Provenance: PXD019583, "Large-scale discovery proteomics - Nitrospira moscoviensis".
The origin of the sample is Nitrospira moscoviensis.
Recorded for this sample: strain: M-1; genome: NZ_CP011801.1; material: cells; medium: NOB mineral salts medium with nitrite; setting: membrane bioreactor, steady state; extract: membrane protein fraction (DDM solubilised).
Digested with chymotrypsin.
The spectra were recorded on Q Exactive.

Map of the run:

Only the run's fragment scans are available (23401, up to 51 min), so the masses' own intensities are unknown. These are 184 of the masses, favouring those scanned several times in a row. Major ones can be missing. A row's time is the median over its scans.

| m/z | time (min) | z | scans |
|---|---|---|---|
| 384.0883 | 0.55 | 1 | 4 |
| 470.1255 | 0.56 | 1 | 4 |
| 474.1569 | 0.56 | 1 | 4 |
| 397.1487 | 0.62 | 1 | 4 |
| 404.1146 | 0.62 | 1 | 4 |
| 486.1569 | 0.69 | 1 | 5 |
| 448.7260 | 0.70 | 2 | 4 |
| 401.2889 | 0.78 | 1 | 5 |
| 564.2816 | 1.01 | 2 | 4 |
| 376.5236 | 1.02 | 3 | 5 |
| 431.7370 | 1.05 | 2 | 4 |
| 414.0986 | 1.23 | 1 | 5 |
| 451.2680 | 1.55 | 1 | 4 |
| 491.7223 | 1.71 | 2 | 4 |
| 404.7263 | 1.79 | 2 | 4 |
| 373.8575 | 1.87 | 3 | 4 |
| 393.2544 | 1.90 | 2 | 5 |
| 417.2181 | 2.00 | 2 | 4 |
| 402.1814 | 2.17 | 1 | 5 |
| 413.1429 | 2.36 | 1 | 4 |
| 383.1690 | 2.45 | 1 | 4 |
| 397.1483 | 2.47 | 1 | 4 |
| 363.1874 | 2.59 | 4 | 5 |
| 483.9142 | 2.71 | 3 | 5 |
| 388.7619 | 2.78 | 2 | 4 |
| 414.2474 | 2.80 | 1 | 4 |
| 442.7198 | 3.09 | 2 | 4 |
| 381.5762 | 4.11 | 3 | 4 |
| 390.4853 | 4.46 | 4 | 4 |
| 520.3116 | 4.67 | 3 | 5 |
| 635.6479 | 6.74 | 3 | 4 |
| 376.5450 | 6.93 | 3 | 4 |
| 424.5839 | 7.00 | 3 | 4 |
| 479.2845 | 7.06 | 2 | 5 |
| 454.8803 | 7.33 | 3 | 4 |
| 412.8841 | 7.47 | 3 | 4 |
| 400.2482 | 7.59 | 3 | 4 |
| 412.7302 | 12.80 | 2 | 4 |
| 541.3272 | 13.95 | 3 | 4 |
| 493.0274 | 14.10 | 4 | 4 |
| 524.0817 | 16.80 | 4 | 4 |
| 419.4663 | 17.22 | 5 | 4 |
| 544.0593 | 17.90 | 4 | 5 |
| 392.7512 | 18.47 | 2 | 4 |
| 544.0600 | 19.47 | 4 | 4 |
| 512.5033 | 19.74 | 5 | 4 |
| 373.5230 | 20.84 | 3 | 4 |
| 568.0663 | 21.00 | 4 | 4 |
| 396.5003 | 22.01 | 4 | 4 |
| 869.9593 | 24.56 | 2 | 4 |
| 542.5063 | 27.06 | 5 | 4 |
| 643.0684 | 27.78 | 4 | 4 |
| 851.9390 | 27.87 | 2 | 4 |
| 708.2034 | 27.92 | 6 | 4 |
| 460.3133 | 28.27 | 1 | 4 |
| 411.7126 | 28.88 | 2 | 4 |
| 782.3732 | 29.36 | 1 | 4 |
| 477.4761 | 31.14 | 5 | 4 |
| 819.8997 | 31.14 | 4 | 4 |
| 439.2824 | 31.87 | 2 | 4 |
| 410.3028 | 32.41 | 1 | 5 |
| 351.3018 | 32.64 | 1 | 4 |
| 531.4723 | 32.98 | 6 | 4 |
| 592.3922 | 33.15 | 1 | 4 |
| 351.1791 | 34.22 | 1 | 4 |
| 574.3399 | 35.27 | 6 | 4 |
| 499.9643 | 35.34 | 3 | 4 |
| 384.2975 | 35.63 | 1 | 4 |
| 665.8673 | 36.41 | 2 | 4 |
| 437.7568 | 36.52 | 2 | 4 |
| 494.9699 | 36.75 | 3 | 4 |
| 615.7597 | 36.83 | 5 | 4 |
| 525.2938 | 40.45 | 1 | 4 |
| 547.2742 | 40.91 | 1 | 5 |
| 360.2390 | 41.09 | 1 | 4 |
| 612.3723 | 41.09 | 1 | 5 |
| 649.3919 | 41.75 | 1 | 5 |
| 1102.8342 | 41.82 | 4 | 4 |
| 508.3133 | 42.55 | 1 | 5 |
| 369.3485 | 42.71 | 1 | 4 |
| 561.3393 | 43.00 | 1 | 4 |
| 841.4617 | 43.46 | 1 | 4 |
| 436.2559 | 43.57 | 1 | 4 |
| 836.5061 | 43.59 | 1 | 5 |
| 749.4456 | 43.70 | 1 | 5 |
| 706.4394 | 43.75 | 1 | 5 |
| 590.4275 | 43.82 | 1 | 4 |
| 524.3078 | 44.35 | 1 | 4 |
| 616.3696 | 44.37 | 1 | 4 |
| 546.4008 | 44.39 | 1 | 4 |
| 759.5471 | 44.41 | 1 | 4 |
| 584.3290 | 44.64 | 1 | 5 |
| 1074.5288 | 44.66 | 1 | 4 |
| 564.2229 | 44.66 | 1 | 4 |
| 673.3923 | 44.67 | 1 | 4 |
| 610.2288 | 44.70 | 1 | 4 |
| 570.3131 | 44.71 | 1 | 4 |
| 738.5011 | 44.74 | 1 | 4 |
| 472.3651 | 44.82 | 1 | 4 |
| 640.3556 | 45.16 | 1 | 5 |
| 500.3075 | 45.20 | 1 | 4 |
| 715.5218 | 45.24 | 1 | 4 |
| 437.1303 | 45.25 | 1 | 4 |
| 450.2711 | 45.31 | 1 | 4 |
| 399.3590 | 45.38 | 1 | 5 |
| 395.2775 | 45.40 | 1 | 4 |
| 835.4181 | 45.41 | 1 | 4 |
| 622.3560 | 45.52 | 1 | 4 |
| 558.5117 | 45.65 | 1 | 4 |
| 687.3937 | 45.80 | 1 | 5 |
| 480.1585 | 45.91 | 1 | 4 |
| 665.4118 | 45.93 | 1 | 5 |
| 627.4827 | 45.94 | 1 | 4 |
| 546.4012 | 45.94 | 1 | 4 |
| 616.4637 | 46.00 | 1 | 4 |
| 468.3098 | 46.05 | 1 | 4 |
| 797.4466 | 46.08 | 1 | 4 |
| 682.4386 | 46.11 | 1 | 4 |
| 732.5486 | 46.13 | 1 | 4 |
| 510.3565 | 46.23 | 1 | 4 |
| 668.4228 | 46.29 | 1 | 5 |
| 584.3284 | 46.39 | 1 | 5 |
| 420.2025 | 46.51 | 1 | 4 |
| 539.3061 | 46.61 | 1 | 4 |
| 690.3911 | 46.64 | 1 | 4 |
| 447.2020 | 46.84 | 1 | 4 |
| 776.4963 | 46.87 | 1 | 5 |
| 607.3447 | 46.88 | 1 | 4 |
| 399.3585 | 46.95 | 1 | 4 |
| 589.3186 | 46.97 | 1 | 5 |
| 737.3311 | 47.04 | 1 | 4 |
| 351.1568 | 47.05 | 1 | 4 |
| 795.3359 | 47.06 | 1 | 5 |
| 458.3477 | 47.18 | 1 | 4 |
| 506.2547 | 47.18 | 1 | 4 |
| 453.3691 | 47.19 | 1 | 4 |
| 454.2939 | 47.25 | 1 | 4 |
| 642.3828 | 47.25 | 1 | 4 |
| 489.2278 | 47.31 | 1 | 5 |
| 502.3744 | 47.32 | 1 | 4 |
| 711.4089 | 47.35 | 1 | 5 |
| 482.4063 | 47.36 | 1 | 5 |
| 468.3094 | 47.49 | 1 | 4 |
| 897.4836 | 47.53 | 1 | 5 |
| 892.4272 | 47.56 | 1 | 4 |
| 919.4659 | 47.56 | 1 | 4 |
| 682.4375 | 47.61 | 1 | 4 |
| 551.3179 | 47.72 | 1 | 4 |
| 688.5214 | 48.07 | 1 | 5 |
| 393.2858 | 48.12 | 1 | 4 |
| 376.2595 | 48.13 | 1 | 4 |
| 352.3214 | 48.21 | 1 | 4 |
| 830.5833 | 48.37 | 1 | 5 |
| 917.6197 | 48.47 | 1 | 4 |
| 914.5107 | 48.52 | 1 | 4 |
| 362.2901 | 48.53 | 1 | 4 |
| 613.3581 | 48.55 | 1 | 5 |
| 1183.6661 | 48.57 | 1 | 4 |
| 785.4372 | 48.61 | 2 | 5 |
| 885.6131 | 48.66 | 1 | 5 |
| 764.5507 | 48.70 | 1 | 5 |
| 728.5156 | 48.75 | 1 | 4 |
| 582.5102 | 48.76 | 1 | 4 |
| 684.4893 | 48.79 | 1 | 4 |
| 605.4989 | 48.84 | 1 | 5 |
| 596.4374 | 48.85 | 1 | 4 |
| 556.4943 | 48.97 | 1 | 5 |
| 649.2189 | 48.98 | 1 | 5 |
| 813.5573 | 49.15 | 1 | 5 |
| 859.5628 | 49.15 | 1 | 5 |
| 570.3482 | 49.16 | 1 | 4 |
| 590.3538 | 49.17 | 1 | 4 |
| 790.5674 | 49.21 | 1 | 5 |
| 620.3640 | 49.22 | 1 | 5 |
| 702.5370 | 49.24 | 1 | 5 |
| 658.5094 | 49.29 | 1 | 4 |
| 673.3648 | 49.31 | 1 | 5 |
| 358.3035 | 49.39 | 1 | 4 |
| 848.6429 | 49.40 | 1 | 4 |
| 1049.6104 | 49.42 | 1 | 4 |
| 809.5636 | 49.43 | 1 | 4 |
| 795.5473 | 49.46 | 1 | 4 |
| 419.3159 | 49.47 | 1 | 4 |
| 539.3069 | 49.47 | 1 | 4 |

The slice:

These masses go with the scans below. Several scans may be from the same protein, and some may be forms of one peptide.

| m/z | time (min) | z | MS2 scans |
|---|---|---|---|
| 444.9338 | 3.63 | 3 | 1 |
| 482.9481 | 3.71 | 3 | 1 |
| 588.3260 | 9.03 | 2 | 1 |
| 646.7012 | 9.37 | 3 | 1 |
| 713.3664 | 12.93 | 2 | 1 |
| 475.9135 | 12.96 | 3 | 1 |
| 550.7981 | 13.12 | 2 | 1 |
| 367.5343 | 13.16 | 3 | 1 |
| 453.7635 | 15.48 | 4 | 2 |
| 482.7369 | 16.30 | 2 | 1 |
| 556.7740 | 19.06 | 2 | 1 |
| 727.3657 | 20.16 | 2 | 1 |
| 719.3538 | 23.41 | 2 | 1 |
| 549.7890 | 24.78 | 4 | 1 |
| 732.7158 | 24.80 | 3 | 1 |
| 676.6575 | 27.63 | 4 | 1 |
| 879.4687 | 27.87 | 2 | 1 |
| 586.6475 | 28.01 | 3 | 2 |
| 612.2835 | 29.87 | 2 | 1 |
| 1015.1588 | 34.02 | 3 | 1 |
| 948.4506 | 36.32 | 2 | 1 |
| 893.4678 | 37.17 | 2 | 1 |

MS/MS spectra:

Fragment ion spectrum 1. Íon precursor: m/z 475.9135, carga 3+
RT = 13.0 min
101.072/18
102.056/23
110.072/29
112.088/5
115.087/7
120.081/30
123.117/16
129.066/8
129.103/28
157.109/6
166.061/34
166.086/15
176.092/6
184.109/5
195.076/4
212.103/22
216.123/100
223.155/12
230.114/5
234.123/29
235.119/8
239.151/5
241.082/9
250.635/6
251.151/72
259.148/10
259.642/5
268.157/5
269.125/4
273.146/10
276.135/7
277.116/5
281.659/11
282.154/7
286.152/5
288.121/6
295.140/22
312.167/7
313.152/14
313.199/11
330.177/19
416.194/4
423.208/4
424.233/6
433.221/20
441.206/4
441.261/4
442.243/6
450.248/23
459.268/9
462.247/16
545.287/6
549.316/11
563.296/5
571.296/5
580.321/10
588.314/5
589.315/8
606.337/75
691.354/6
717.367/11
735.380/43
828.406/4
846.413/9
Ions assigned:
166.09	y1 +F
450.25	y3 +RQ
549.32	y4 +V
606.34	y5 +G
735.38	y6 +E
251.15	b2 +IH
462.25	b4 +PN
563.30	b5 +T
282.15	b5 2+
691.35	b6 +Q
276.14	y2-H2O
277.12	y2-NH3
433.22	y3-NH3
589.32	y5-NH3
717.37	y6-H2O
846.41	y7-NH3
545.29	b5-H2O
273.15	b5-H2O 2+
223.16	a2
184.11	internal PN-CO
212.10	internal PN
230.11	internal TQ
235.12	internal HP
295.14	internal PNT-H2O
313.15	internal PNT
313.20	internal GVR
441.26	internal GVRQ
442.24	internal EGVR
101.07	Imm-Q
102.06	Imm-E
110.07	Imm-H
112.09	Imm-R-NH3
120.08	Imm-F
Top hit: IHPNTQEGVRQF [very strong]

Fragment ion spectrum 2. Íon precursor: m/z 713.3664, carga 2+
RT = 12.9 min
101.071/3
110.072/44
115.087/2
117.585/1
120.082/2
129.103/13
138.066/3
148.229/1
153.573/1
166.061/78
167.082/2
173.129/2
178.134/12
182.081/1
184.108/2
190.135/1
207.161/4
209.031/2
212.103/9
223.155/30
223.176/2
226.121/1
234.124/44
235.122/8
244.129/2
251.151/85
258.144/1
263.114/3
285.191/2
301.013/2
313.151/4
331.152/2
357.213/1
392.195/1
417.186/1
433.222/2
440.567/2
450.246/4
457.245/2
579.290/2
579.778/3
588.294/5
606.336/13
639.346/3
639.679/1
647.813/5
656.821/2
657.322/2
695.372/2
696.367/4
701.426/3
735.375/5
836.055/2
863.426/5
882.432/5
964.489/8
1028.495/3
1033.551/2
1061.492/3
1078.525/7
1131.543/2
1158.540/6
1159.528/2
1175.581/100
The same neutral mass as scan 1, at another charge and at about the same time. Recurring here: that scan's b2, y3, y5 and y6.
Ions assigned:
450.25	y3 +RQF
606.34	y5 +GV
735.38	y6 +E
863.43	y7 +Q
964.49	y8 +T
1078.53	y9 +N
1175.58	y10 +P
588.29	y10 2+
656.82	y11 2+ +H
251.15	b2 +IH
433.22	y3-NH3
1061.49	y9-NH3
1158.54	y10-NH3
579.29	y10-H2O 2+
579.78	y10-NH3 2+
647.81	y11-H2O 2+
223.16	a2
184.11	internal PN-CO
212.10	internal PN
313.15	internal PNT
101.07	Imm-Q
110.07	Imm-H
120.08	Imm-F
657.32	y11 2+ 13C
Top hit: IHPNTQEGVRQF [very strong]

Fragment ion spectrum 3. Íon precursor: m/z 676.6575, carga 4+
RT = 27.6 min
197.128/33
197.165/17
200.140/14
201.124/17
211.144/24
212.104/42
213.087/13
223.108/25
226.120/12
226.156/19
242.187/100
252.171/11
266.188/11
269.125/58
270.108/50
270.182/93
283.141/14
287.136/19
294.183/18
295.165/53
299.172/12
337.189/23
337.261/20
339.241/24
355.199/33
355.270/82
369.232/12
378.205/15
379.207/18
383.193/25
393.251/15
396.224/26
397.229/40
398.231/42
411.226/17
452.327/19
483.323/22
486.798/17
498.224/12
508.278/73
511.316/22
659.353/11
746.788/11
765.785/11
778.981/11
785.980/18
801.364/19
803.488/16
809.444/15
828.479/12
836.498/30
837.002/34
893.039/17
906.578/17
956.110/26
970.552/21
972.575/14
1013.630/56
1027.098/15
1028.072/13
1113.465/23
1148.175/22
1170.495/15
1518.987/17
Ions assigned:
295.17	y2 +IY
242.19	b2 +IK
355.27	b3 +L
452.33	b4 +P
1518.99	b14
906.58	b17 2+ +PPV
956.11	b18 2+ +V
1013.63	b19 2+ +D
746.79	b21 3+ +PN[+0.9840]
1148.18	b22 2+ +G
765.79	b22 3+
803.49	b23 3+ +L
337.26	b3-H2O
270.11	internal PN[+0.9840]G
294.18	internal PPV
337.19	internal KEP-H2O
339.24	internal KLP
355.20	internal KEP
383.19	internal PN[+0.9840]GL
393.25	internal PPVV
411.23	internal PVVD
508.28	internal PPVVD
Top hit: IKLPIKIAKAQGKEPPVVDPN[+0.9840]GLIY at M+1 [weak]; else IKLPIKIAKAQGKEPPVVDPNGLIY at M+2 [weak]

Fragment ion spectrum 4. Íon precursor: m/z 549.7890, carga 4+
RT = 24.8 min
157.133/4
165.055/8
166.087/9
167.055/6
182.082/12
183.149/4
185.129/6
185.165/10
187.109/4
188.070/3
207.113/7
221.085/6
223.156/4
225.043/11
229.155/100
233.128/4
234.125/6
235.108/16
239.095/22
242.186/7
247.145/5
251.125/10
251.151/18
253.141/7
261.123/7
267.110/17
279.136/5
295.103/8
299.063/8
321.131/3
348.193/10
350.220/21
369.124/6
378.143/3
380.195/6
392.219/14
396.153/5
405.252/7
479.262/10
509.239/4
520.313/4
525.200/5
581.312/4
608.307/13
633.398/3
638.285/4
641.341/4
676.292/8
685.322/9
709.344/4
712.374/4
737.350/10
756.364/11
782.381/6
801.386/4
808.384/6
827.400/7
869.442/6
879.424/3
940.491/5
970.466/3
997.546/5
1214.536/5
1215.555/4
Ions assigned:
229.16	y2 +PL
392.22	y3 +Y
520.31	y4 +K
633.40	y5 +L
350.22	b3 +VLH
479.26	b4 +E
608.31	b5 +E
737.35	b6 +E
808.38	b7 +A
879.42	b8 +A
782.38	b14 2+
185.17	a2
378.14	internal HEE-H2O
380.20	internal LHE
396.15	internal HEE
405.25	internal LKY
509.24	internal LHEE
Top hit: VLHEEEAAIRANDDLKYPL [very strong]

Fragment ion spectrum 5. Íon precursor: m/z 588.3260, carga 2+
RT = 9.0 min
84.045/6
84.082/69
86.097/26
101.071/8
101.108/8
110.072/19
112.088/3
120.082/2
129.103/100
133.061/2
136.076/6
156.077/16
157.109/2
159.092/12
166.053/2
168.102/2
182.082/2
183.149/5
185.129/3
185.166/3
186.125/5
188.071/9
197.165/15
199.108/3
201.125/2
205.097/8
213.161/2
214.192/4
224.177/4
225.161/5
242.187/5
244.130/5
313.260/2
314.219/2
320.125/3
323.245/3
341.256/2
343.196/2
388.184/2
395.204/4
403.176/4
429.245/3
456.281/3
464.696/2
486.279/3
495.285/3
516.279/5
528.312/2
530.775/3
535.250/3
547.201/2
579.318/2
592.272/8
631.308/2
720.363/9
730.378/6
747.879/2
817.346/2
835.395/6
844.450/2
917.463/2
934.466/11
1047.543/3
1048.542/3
Ions assigned:
205.10	y1 +W
320.13	y2 +D
535.25	y4 +KS
592.27	y5 +G
720.36	y6 +K
835.40	y7 +D
934.47	y8 +V
1047.54	y9 +I
242.19	b2 +KI
341.26	b3 +V
456.28	b4 +D
486.28	b9 2+
224.18	b2-H2O
225.16	b2-NH3
323.25	b3-H2O
101.11	a1
214.19	a2
313.26	a3
579.32	precursor-H2O 2+
314.22	internal KGK
343.20	internal VDK
388.18	internal GKSD
429.25	internal DKGK
84.08	Imm-K-NH3
86.10	Imm-L/I
159.09	Imm-W
1048.54	y9 13C
Top hit: KIVDKGKSDW [very strong]

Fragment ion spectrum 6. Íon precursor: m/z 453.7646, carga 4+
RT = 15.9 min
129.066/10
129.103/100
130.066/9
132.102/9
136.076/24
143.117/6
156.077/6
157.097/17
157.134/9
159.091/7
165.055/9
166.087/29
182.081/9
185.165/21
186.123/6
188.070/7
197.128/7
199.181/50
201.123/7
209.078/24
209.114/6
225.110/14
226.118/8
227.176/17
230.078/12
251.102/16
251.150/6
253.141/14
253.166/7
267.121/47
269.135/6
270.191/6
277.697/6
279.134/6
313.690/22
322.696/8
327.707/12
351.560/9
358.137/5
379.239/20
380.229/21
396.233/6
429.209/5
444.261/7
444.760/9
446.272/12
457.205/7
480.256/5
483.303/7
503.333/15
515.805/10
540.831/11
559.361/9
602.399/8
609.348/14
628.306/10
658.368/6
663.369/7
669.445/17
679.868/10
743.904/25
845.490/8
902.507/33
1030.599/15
Ions assigned:
503.33	y4
602.40	y5 +V
845.49	y7 +NE
902.51	y8 +G
1030.60	y9 +K
515.81	y9 2+
679.87	y12 2+ +DNV
743.90	y14 2+ +GA
227.18	b2 +IL
129.10	y1-H2O
199.18	a2
358.14	internal GADN
429.21	internal KGNE
Top hit: ILVGADNVKGNEVSRIK [very strong]

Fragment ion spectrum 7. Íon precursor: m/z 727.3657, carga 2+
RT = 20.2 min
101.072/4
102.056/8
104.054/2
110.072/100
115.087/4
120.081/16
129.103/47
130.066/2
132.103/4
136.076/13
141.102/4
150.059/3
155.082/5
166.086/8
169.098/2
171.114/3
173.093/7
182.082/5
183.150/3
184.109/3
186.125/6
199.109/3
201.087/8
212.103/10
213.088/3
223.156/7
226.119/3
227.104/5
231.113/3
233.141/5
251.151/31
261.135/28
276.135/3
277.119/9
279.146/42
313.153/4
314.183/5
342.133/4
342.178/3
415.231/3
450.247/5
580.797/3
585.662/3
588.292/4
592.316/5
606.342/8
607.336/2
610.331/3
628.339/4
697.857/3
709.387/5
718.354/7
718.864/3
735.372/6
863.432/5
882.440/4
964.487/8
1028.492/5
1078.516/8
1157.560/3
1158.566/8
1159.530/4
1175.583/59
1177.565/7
Relative to scan 1, this peptide measures about 28.00 Da heavier. Recurring here: scan 1's y1, y3, y5 and y6. Shifted by that mass: scan 1's b2 to 279.15.
Ions assigned:
166.09	y1 +F
450.25	y3 +RQ
606.34	y5 +GV
735.37	y6 +E
863.43	y7 +Q
964.49	y8 +T
1078.52	y9 +N
1175.58	y10 +P
588.29	y10 2+
279.15	b2 +[+27.9949]-IH
580.80	b10 2+
276.14	y2-H2O
277.12	y2-NH3
1157.56	y10-H2O
1158.57	y10-NH3
261.14	b2-H2O
251.15	a2
718.35	precursor-H2O 2+
184.11	internal PN-CO
212.10	internal PN
313.15	internal PNT
101.07	Imm-Q
102.06	Imm-E
110.07	Imm-H
120.08	Imm-F
Top hit: [+27.9949]-IHPNTQEGVRQF [moderate]

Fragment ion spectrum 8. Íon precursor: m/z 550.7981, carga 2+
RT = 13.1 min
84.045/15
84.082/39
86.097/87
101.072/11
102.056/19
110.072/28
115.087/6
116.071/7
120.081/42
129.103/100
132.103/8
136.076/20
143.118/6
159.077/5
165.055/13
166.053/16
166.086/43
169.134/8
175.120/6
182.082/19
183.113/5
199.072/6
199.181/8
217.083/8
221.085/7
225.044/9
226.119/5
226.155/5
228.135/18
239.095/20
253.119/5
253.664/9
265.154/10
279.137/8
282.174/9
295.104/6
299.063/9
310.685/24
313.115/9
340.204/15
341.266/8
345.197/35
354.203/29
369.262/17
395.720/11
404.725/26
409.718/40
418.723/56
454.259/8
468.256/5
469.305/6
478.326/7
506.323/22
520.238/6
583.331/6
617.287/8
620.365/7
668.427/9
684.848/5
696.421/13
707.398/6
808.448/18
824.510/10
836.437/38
Ions assigned:
166.09	y1 +F
265.15	y2 +V
369.26	b3 +RLV
506.32	b4 +H
282.17	b5 2+ +G
620.37	b6 +G
310.69	b6 2+
707.40	b7 +S
354.20	b7 2+
836.44	b8 +E
418.72	b8 2+
468.26	b9 2+ +V
520.24	y5-H2O
345.20	b7-H2O 2+
409.72	b8-H2O 2+
341.27	a3
478.33	a4
808.45	a8
199.07	internal SE-H2O
217.08	internal SE
84.05	Imm-E-H2O
86.10	Imm-L/I
102.06	Imm-E
110.07	Imm-H
120.08	Imm-F
Top hit: RLVHGGSEVF [moderate]; else RIVHGGSEVF [very weak]

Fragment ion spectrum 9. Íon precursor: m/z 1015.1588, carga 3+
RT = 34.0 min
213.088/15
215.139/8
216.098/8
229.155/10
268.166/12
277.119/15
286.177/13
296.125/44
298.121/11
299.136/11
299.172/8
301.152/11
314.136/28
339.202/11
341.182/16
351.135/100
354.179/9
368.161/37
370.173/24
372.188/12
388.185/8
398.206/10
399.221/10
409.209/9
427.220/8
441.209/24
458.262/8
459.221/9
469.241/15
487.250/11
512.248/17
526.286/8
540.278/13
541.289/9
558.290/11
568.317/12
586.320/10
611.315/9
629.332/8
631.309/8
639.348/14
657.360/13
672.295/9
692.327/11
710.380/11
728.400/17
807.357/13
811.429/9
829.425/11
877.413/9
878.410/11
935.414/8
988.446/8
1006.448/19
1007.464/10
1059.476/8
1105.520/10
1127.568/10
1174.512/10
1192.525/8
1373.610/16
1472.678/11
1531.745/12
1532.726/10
Ions assigned:
368.16	y2 +WY
1059.48	y8
1174.51	y9 +D
1373.61	y11 +AQ
1472.68	y12 +V
286.18	b3 +VVS
458.26	b5 +AT
586.32	b7 +GA
657.36	b8 +A
728.40	b9 +A
268.17	b3-H2O
339.20	b4-H2O
568.32	b7-H2O
639.35	b8-H2O
710.38	b9-H2O
811.43	b10-H2O
1127.57	b13-H2O
296.13	internal PDT-H2O
299.17	internal VAQ
301.15	internal ATGA
314.14	internal PDT
372.19	internal QDK
427.22	internal PDTI
526.29	internal PDTIV
Top hit: VVSATGAAATTTNPDTIVAQDKTGEFEWY [strong]

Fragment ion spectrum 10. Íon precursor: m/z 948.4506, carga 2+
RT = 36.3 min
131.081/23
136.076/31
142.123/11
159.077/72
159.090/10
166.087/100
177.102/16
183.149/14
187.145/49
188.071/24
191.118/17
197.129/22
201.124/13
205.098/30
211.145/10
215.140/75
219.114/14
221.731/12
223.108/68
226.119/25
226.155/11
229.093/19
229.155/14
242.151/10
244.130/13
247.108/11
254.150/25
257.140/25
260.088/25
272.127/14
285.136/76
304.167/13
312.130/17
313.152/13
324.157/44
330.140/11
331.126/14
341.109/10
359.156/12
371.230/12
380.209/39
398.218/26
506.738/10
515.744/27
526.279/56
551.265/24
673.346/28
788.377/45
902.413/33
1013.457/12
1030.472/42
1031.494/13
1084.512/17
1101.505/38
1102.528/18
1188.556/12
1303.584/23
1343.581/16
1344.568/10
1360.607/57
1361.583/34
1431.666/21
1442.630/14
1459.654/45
Ions assigned:
166.09	y1 +F
223.11	y2 +G
324.16	y3 +T
285.14	b2 +HF
398.22	b3 +L
526.28	b4 +Q
673.35	b5 +F
788.38	b6 +D
902.41	b7 +N
1030.47	b8 +Q
515.74	b8 2+
1101.51	b9 +A
551.27	b9 2+
1188.56	b10 +S
1303.58	b11 +D
1360.61	b12 +G
1459.65	b13 +V
205.10	y2-H2O
380.21	b3-H2O
1013.46	b8-NH3
506.74	b8-H2O 2+
1343.58	b12-NH3
1442.63	b13-NH3
257.14	a2
1431.67	a13
131.08	internal AS-CO
159.08	internal AS
187.15	internal IT-CO
197.13	internal IT-H2O
215.14	internal IT
242.15	internal LQ
260.09	internal SDG
272.13	internal DGV
331.13	internal ASDG
359.16	internal SDGV
371.23	internal GVIT
Top hit: HFLQFDNQASDGVITGF [very strong]

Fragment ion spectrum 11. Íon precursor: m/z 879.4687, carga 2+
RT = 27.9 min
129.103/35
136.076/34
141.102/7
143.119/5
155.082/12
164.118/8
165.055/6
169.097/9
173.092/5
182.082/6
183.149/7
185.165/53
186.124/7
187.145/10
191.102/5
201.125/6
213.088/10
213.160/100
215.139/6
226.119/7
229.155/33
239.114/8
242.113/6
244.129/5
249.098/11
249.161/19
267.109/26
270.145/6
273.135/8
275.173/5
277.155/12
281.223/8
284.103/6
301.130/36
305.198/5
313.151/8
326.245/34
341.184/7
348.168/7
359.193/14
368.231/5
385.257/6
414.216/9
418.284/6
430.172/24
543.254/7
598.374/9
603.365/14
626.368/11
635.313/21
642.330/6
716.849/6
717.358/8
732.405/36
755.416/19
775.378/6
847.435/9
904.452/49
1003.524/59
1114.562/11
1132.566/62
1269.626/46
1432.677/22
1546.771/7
Ions assigned:
229.16	y2 +PL
385.26	y3 +R
603.37	y5 +AF
732.41	y6 +E
847.44	y7 +D
904.45	y8 +G
1003.52	y9 +V
1132.57	y10 +E
1269.63	y11 +H
635.31	y11 2+
1432.68	y12 +Y
716.85	y12 2+
213.16	b2 +VL
326.25	b3 +I
626.37	b5 +YH
755.42	b6 +E
368.23	y3-NH3
1114.56	y10-H2O
185.17	a2
598.37	a5
239.11	internal HE-CO
249.10	internal HE-H2O
249.16	internal IY-CO
267.11	internal HE
273.14	internal YH-CO
277.16	internal IY
301.13	internal YH
414.22	internal IYH
430.17	internal YHE
543.25	internal IYHE
136.08	Imm-Y
Top hit: VLIYHEVGDEAFRPL [very strong]

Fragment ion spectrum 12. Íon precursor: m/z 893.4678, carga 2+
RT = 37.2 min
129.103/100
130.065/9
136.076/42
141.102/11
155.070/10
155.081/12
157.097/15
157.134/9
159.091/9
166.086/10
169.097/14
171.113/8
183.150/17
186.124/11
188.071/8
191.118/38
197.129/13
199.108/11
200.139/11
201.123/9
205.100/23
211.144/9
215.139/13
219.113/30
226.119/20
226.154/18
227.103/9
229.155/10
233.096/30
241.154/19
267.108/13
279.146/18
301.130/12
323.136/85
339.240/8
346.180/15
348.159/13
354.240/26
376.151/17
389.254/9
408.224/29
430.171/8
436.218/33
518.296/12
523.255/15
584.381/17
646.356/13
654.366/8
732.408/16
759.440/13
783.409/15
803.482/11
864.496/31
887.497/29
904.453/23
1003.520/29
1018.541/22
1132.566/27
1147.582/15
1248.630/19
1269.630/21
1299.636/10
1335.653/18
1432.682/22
Against scan 11, the neutral mass is about 28.00 Da heavier. The peaks in common include that scan's y2, y6, y8, y9, y10, y11 and y12. Shifted by that mass: scan 11's b2 to 241.15, b3 to 354.24, b5 to 654.37, b6 to 783.41.
Ions assigned:
229.16	y2 +PL
732.41	y6
904.45	y8 +GD
1003.52	y9 +V
1132.57	y10 +E
1269.63	y11 +H
1432.68	y12 +Y
241.15	b2 +[+27.9949]-VL
354.24	b3 +I
654.37	b5 +YH
783.41	b6 +E
211.14	y2-H2O
348.16	internal EAF
430.17	internal YHE
136.08	Imm-Y
Top hit: [+27.9949]-VLIYHEVGDEAFRPL [strong]

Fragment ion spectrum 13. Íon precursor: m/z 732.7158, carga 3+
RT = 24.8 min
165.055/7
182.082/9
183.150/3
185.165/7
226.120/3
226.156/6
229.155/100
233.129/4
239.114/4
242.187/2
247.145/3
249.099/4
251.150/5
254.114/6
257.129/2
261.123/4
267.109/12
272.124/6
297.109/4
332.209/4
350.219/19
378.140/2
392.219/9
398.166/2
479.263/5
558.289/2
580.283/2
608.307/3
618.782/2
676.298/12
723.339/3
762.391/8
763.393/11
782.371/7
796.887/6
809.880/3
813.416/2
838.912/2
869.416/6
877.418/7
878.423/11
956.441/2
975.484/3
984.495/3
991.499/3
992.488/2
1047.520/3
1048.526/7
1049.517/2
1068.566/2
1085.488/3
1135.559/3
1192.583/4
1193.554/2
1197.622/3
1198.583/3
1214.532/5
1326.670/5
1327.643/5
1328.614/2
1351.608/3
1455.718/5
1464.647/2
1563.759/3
Same neutral mass as scan 4, in a different charge state and at about the same time. Recurring here: scan 4's b3, b4, b5, b14 2+, y2 and y3.
Ions assigned:
229.16	y2 +PL
392.22	y3 +Y
1048.53	y9
350.22	b3 +VLH
479.26	b4 +E
608.31	b5 +E
992.49	b9
1563.76	b14
782.37	b14 2+
838.91	b15 2+ +L
984.50	b17 2+ +KY
332.21	b3-H2O
975.48	b17-H2O 2+
185.17	a2
233.13	internal YP-CO
239.11	internal HE-CO
242.19	internal LK
249.10	internal HE-H2O
251.15	internal LH
254.11	internal EAA-H2O
261.12	internal YP
267.11	internal HE
272.12	internal EAA
Top hit: VLHEEEAAIRANDDLKYPL [very strong]

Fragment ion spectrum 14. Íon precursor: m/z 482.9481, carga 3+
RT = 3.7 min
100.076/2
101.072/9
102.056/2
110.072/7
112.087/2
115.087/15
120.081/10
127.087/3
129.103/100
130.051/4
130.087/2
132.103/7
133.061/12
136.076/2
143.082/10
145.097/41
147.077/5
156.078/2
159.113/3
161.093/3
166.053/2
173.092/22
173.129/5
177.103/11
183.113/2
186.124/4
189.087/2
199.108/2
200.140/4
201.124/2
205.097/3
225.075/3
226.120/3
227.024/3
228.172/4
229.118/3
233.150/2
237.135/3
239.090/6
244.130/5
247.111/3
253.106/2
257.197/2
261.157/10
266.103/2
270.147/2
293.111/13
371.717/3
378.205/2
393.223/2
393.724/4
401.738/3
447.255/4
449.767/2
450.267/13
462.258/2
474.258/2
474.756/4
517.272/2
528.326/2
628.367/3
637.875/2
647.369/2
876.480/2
Ions assigned:
133.06	y1 +N
261.16	y2 +K
447.26	y4 +SV
647.37	y6 +SI
876.48	y9 +GAT
637.88	y13 2+
173.09	b2 +TA
244.13	b3 +A
226.12	b3-H2O
145.10	a2
Top hit: TAAAKKGATSISVKN [very strong]

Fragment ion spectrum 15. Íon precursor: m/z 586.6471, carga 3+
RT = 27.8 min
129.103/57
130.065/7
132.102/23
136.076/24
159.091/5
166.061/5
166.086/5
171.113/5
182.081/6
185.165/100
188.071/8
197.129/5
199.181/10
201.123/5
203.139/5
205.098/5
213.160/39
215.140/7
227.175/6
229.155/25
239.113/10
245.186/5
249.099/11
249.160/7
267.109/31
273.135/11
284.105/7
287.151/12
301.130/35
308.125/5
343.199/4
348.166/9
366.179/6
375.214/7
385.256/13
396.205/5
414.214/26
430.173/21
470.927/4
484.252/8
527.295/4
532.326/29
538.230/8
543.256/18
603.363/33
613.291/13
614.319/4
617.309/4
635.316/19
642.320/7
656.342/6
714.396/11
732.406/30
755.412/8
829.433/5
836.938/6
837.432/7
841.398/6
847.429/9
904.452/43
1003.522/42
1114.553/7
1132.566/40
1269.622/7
Same neutral mass as scan 11, in a different charge state and at about the same time. Recurring here: scan 11's y5, y6, y7, y8, y9, y10, y11 and y11 2+.
Ions assigned:
132.10	y1 +L
229.16	y2 +P
385.26	y3 +R
532.33	y4 +F
603.36	y5 +A
732.41	y6 +E
847.43	y7 +D
904.45	y8 +G
1003.52	y9 +V
1132.57	y10 +E
1269.62	y11 +H
635.32	y11 2+
213.16	b2 +VL
755.41	b6
714.40	y6-H2O
1114.55	y10-H2O
185.17	a2
199.18	internal LI-CO
227.18	internal LI
239.11	internal HE-CO
249.10	internal HE-H2O
267.11	internal HE
273.14	internal YH-CO
301.13	internal YH
348.17	internal HEV-H2O
366.18	internal HEV
375.21	internal AFR
414.21	internal IYH
430.17	internal YHE
527.30	internal LIYH
543.26	internal IYHE
136.08	Imm-Y
Top hit: VLIYHEVGDEAFRPL [very strong]

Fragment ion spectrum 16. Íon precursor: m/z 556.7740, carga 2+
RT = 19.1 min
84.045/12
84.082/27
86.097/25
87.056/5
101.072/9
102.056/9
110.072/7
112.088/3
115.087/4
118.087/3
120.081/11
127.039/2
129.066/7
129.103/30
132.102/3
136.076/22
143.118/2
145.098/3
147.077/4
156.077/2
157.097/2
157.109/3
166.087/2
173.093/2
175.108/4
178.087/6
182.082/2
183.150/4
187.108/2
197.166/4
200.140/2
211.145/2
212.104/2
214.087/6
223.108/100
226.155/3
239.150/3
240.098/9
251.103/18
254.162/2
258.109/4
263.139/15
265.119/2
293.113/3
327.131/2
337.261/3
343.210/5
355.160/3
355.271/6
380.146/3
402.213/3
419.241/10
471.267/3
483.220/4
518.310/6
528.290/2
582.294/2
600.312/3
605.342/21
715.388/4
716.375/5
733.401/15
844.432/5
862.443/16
Ions assigned:
166.09	y1 +F
263.14	y2 +P
419.24	y3 +R
518.31	y4 +V
605.34	y5 +S
733.40	y6 +Q
862.44	y7 +E
251.10	b2 +SY
380.15	b3 +E
402.21	y3-NH3
715.39	y6-H2O
716.38	y6-NH3
844.43	y7-H2O
223.11	a2
187.11	internal SV
240.10	internal EQ-H2O
254.16	internal RP
258.11	internal EQ
265.12	internal YE-CO
293.11	internal YE
343.21	internal SVR
471.27	internal QSVR
84.05	Imm-E-H2O
101.07	Imm-Q
102.06	Imm-E
112.09	Imm-R-NH3
120.08	Imm-F
136.08	Imm-Y
Top hit: SYEQSVRPF [very strong]

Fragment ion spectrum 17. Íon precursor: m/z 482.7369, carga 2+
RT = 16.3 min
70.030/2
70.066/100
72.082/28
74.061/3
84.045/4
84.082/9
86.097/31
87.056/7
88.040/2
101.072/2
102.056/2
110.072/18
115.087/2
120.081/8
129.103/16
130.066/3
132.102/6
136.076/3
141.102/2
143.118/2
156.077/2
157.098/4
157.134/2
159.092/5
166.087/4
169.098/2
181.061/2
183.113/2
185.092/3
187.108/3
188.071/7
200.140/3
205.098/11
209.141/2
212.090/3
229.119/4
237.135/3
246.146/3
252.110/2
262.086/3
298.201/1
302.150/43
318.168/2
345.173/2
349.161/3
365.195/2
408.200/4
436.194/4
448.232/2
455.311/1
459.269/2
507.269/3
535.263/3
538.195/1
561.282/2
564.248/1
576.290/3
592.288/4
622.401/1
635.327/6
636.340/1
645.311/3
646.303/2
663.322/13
Ions assigned:
205.10	y1 +W
302.15	y2 +P
185.09	b2 +SP
436.19	b4 +NH
535.26	b5 +V
592.29	b6 +G
663.32	b7 +A
645.31	b7-H2O
157.10	a2
408.20	a4
507.27	a5
635.33	a7
141.10	internal AP-CO
169.10	internal AP
209.14	internal HV-CO
237.14	internal HV
252.11	internal NH
349.16	internal PNH
365.20	internal HVGA
448.23	internal PNHV
576.29	internal PNHVGA
70.07	Imm-P
72.08	Imm-V
87.06	Imm-N
110.07	Imm-H
159.09	Imm-W
Top hit: SPNHVGAPW [very strong]

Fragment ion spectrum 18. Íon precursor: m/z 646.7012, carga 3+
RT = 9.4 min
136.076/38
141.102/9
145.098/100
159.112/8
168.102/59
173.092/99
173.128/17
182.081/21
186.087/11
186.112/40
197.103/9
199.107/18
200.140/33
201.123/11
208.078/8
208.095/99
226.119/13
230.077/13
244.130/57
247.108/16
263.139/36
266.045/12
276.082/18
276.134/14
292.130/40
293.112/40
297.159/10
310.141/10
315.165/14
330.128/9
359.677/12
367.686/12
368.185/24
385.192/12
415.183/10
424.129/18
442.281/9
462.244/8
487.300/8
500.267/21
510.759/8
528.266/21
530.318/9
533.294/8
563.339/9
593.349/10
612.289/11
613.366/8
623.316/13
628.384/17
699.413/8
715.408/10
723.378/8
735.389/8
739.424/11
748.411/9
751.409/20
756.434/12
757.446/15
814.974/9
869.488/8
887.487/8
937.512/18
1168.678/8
Ions assigned:
182.08	y1 +Y
310.14	y2 +Q
623.32	y5 +NAK
751.41	y6 +K
937.51	y8 +SV
173.09	b2 +TA
244.13	b3 +A
315.17	b4 +A
628.38	b7 +KKG
699.41	b8 +A
887.49	b10 +TS
292.13	y2-H2O
293.11	y2-NH3
226.12	b3-H2O
297.16	b4-H2O
869.49	b10-H2O
1168.68	b13-H2O
145.10	a2
442.28	internal KNAK
136.08	Imm-Y
Top hit: TAAAKKGATSISVKNAKQY at M+1 [very strong]

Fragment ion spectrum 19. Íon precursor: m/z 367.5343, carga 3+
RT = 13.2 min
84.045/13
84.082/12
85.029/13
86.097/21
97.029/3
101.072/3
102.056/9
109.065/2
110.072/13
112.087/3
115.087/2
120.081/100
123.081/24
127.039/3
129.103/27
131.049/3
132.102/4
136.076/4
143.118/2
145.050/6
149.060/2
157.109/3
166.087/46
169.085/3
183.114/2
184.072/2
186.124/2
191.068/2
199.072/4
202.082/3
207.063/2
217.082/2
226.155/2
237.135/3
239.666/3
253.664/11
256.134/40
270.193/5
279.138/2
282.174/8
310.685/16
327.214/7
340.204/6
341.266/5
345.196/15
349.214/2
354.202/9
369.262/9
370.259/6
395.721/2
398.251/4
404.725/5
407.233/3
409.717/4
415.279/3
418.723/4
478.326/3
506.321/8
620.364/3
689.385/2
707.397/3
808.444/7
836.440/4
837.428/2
Ions assigned:
166.09	y1 +F
270.19	b2 +RL
369.26	b3 +V
506.32	b4 +H
253.66	b4 2+
282.17	b5 2+ +G
620.36	b6 +G
310.69	b6 2+
707.40	b7 +S
354.20	b7 2+
836.44	b8 +E
418.72	b8 2+
689.39	b7-H2O
345.20	b7-H2O 2+
409.72	b8-H2O 2+
341.27	a3
478.33	a4
808.44	a8
184.07	internal GGS-H2O
199.07	internal SE-H2O
202.08	internal GGS
217.08	internal SE
237.14	internal VH
84.05	Imm-E-H2O
86.10	Imm-L/I
102.06	Imm-E
110.07	Imm-H
112.09	Imm-R-NH3
120.08	Imm-F
Top hit: RLVHGGSEVF [moderate]; else RIVHGGSEVF [very weak]

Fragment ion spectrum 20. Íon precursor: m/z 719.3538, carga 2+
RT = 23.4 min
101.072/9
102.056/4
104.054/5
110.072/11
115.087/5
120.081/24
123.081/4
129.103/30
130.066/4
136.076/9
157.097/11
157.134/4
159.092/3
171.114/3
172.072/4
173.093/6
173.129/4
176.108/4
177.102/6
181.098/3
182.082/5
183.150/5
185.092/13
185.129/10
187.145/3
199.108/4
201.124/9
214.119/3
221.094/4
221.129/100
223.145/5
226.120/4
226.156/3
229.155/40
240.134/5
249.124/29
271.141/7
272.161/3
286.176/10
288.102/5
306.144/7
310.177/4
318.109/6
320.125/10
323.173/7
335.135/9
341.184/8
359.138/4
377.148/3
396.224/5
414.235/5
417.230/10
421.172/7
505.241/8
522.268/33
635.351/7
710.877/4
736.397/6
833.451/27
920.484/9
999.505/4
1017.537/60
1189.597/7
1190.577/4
Ions assigned:
182.08	y1 +Y
522.27	y4 +PRS
635.35	y5 +I
736.40	y6 +T
833.45	y7 +P
417.23	y7 2+
920.48	y8 +S
1017.54	y9 +P
249.12	b2 +TF
306.14	b3 +G
421.17	b4 +D
505.24	y4-NH3
221.13	a2
157.10	internal PS-CO
171.11	internal PT-CO
181.10	internal PT-H2O
185.09	internal PS
199.11	internal PT
320.13	internal FGD
120.08	Imm-F
136.08	Imm-Y
Top hit: TFGDPSPTIPRSY [very strong]

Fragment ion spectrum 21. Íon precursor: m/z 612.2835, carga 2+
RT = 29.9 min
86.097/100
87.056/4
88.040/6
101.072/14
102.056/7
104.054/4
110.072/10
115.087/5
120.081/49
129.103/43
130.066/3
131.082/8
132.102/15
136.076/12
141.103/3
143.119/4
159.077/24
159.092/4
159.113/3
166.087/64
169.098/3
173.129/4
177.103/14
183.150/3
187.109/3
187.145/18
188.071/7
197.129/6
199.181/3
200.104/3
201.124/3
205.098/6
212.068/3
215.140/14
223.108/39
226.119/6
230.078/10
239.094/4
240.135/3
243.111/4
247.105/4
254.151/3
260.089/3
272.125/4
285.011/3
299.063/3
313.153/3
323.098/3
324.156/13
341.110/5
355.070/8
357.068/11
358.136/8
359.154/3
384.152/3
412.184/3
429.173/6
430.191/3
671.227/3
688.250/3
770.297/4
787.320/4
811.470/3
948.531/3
Compared with scan 10, this peptide measures about 672.33 Da lighter. Recurring here: scan 10's y1, y2 and y3. Moved by the same mass: scan 10's b7 to 230.08 (b2 here), b8 to 358.14 (b3 here), b9 to 429.17 (b4 here), b13 to 787.32 (b8 here).
Ions assigned:
166.09	y1 +F
223.11	y2 +G
324.16	y3 +T
230.08	b2 +DN
358.14	b3 +Q
429.17	b4 +A
688.25	b7 +SDG
787.32	b8 +V
205.10	y2-H2O
212.07	b2-H2O
341.11	b3-NH3
671.23	b7-NH3
770.30	b8-NH3
88.04	a1
131.08	internal AS-CO
159.08	internal AS
187.15	internal IT-CO
197.13	internal IT-H2O
200.10	internal QA
215.14	internal IT
243.11	internal NQ
260.09	internal SDG
272.13	internal DGV
359.15	internal SDGV
86.10	Imm-L/I
87.06	Imm-N
101.07	Imm-Q
120.08	Imm-F
Top hit: DNQASDGVITGF [very strong]

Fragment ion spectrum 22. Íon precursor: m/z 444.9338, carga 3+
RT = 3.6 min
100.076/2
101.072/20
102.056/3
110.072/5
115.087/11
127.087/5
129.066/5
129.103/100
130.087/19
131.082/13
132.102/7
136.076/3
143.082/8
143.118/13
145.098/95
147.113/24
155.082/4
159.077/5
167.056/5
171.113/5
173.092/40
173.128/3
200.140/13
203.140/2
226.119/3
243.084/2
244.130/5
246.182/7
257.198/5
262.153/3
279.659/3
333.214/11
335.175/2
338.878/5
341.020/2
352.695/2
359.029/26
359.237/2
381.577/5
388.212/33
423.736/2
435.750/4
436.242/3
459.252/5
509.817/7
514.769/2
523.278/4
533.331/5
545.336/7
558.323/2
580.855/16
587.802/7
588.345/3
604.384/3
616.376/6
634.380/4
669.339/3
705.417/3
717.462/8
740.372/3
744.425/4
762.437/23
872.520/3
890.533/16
Compared with scan 14, this peptide measures about 114.04 Da lighter. The peaks in common include scan 14's b2 and b3. Moved by the same mass, divided by the ion's charge: that scan's y2 to 147.11 (y1 here), y4 to 333.21 (y3 here), y6 to 533.33 (y5 here), y9 to 762.44 (y8 here), y13 2+ to 580.86 (y12 2+ here).
Ions assigned:
147.11	y1 +K
246.18	y2 +V
333.21	y3 +S
533.33	y5 +SI
634.38	y6 +T
705.42	y7 +A
762.44	y8 +G
890.53	y9 +K
509.82	y10 2+ +K
545.34	y11 2+ +A
580.86	y12 2+ +A
616.38	y13 2+ +A
173.09	b2 +TA
244.13	b3 +A
129.10	y1-H2O
130.09	y1-NH3
744.43	y8-H2O
872.52	y9-H2O
155.08	b2-H2O
226.12	b3-H2O
145.10	a2
101.07	internal GA-CO
115.09	internal AA-CO
129.07	internal GA
143.08	internal AA
200.14	internal AK
257.20	internal KK
Top hit: TAAAKKGATSISVK [very strong]

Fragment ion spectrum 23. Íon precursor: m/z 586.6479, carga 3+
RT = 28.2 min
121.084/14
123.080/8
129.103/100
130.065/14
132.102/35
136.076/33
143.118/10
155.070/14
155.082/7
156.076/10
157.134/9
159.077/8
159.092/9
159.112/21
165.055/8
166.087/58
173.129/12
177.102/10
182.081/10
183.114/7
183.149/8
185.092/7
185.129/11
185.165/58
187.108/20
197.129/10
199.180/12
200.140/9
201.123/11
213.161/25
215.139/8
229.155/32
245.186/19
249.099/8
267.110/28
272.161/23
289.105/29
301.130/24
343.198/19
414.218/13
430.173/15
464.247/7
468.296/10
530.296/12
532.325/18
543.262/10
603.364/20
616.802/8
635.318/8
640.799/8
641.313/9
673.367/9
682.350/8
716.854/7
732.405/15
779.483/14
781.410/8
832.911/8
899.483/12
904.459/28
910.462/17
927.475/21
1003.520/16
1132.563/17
Same neutral mass as scan 11, at another charge and at about the same time. The peaks in common include scan 11's y2, y5, y6, y8, y9, y10, y11 2+ and y12 2+.
Ions assigned:
132.10	y1 +L
229.16	y2 +P
532.33	y4 +FR
603.36	y5 +A
732.41	y6 +E
904.46	y8 +GD
1003.52	y9 +V
1132.56	y10 +E
635.32	y11 2+ +H
716.85	y12 2+ +Y
213.16	b2 +VL
185.17	a2
414.22	internal IYH
430.17	internal YHE
543.26	internal IYHE
136.08	Imm-Y
Top hit: VLIYHEVGDEAFRPL [very strong]

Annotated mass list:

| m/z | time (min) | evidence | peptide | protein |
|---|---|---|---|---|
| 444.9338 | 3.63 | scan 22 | TAAAKKGATSISVK | Plastocyanin-like domain-containing protein (A0A0K2GHG0) |
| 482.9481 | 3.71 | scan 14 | TAAAKKGATSISVKN | Plastocyanin-like domain-containing protein (A0A0K2GHG0) |
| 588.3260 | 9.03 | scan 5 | KIVDKGKSDW | Plastocyanin-like domain-containing protein (A0A0K2GHG0) |
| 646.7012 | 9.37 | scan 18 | TAAAKKGATSISVKNAKQY at M+1 | Plastocyanin-like domain-containing protein (A0A0K2GHG0) |
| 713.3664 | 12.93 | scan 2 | IHPNTQEGVRQF | Plastocyanin-like domain-containing protein (A0A0K2GHG0) |
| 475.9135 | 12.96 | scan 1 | IHPNTQEGVRQF | Plastocyanin-like domain-containing protein (A0A0K2GHG0) |
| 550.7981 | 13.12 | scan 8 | RLVHGGSEVF (I or L uncertain) | Plastocyanin-like domain-containing protein (A0A0K2GHG0) |
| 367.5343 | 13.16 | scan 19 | RLVHGGSEVF (I or L uncertain) | Plastocyanin-like domain-containing protein (A0A0K2GHG0) |
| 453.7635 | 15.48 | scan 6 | ILVGADNVKGNEVSRIK | Plastocyanin-like domain-containing protein (A0A0K2GHG0) |
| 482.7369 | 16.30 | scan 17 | SPNHVGAPW | Plastocyanin-like domain-containing protein (A0A0K2GHG0) |
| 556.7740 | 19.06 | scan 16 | SYEQSVRPF | Plastocyanin-like domain-containing protein (A0A0K2GHG0) |
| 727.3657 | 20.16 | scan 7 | [+27.9949]-IHPNTQEGVRQF (uncertain) | Plastocyanin-like domain-containing protein (A0A0K2GHG0), if the peptide is right |
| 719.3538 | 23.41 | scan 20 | TFGDPSPTIPRSY | Plastocyanin-like domain-containing protein (A0A0K2GHG0) |
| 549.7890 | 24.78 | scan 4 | VLHEEEAAIRANDDLKYPL | Plastocyanin-like domain-containing protein (A0A0K2GHG0) |
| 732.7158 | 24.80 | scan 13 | VLHEEEAAIRANDDLKYPL | Plastocyanin-like domain-containing protein (A0A0K2GHG0) |
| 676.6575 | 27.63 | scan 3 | IKLPIKIAKAQGKEPPVVDPN[+0.9840]GLIY at M+1 (uncertain) | Plastocyanin-like domain-containing protein (A0A0K2GHG0) |
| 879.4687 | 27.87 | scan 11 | VLIYHEVGDEAFRPL | Plastocyanin-like domain-containing protein (A0A0K2GHG0) |
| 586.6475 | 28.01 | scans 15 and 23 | VLIYHEVGDEAFRPL | Plastocyanin-like domain-containing protein (A0A0K2GHG0) |
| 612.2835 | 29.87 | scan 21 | DNQASDGVITGF | Plastocyanin-like domain-containing protein (A0A0K2GHG0) |
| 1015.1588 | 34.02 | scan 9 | VVSATGAAATTTNPDTIVAQDKTGEFEWY | Plastocyanin-like domain-containing protein (A0A0K2GHG0) |
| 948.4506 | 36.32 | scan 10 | HFLQFDNQASDGVITGF | Plastocyanin-like domain-containing protein (A0A0K2GHG0) |
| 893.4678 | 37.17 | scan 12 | [+27.9949]-VLIYHEVGDEAFRPL | Plastocyanin-like domain-containing protein (A0A0K2GHG0) |

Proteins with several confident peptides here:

- Scans 1, 2, 3, 4, 5, 6, 8, 9, 10, 11, 12, 13, 14, 15, 16, 17, 18, 19, 20, 21, 22 and 23: 16 peptides of Plastocyanin-like domain-containing protein (NITMOv2_3660, A0A0K2GHG0). These scans cover residues 240-280, 339-353, 409-421, 429-438, 581-590, 689-697, 739-782, 818-843, 863-881 and 887-903 of its 1614 residues. Scan 7 may belong here too.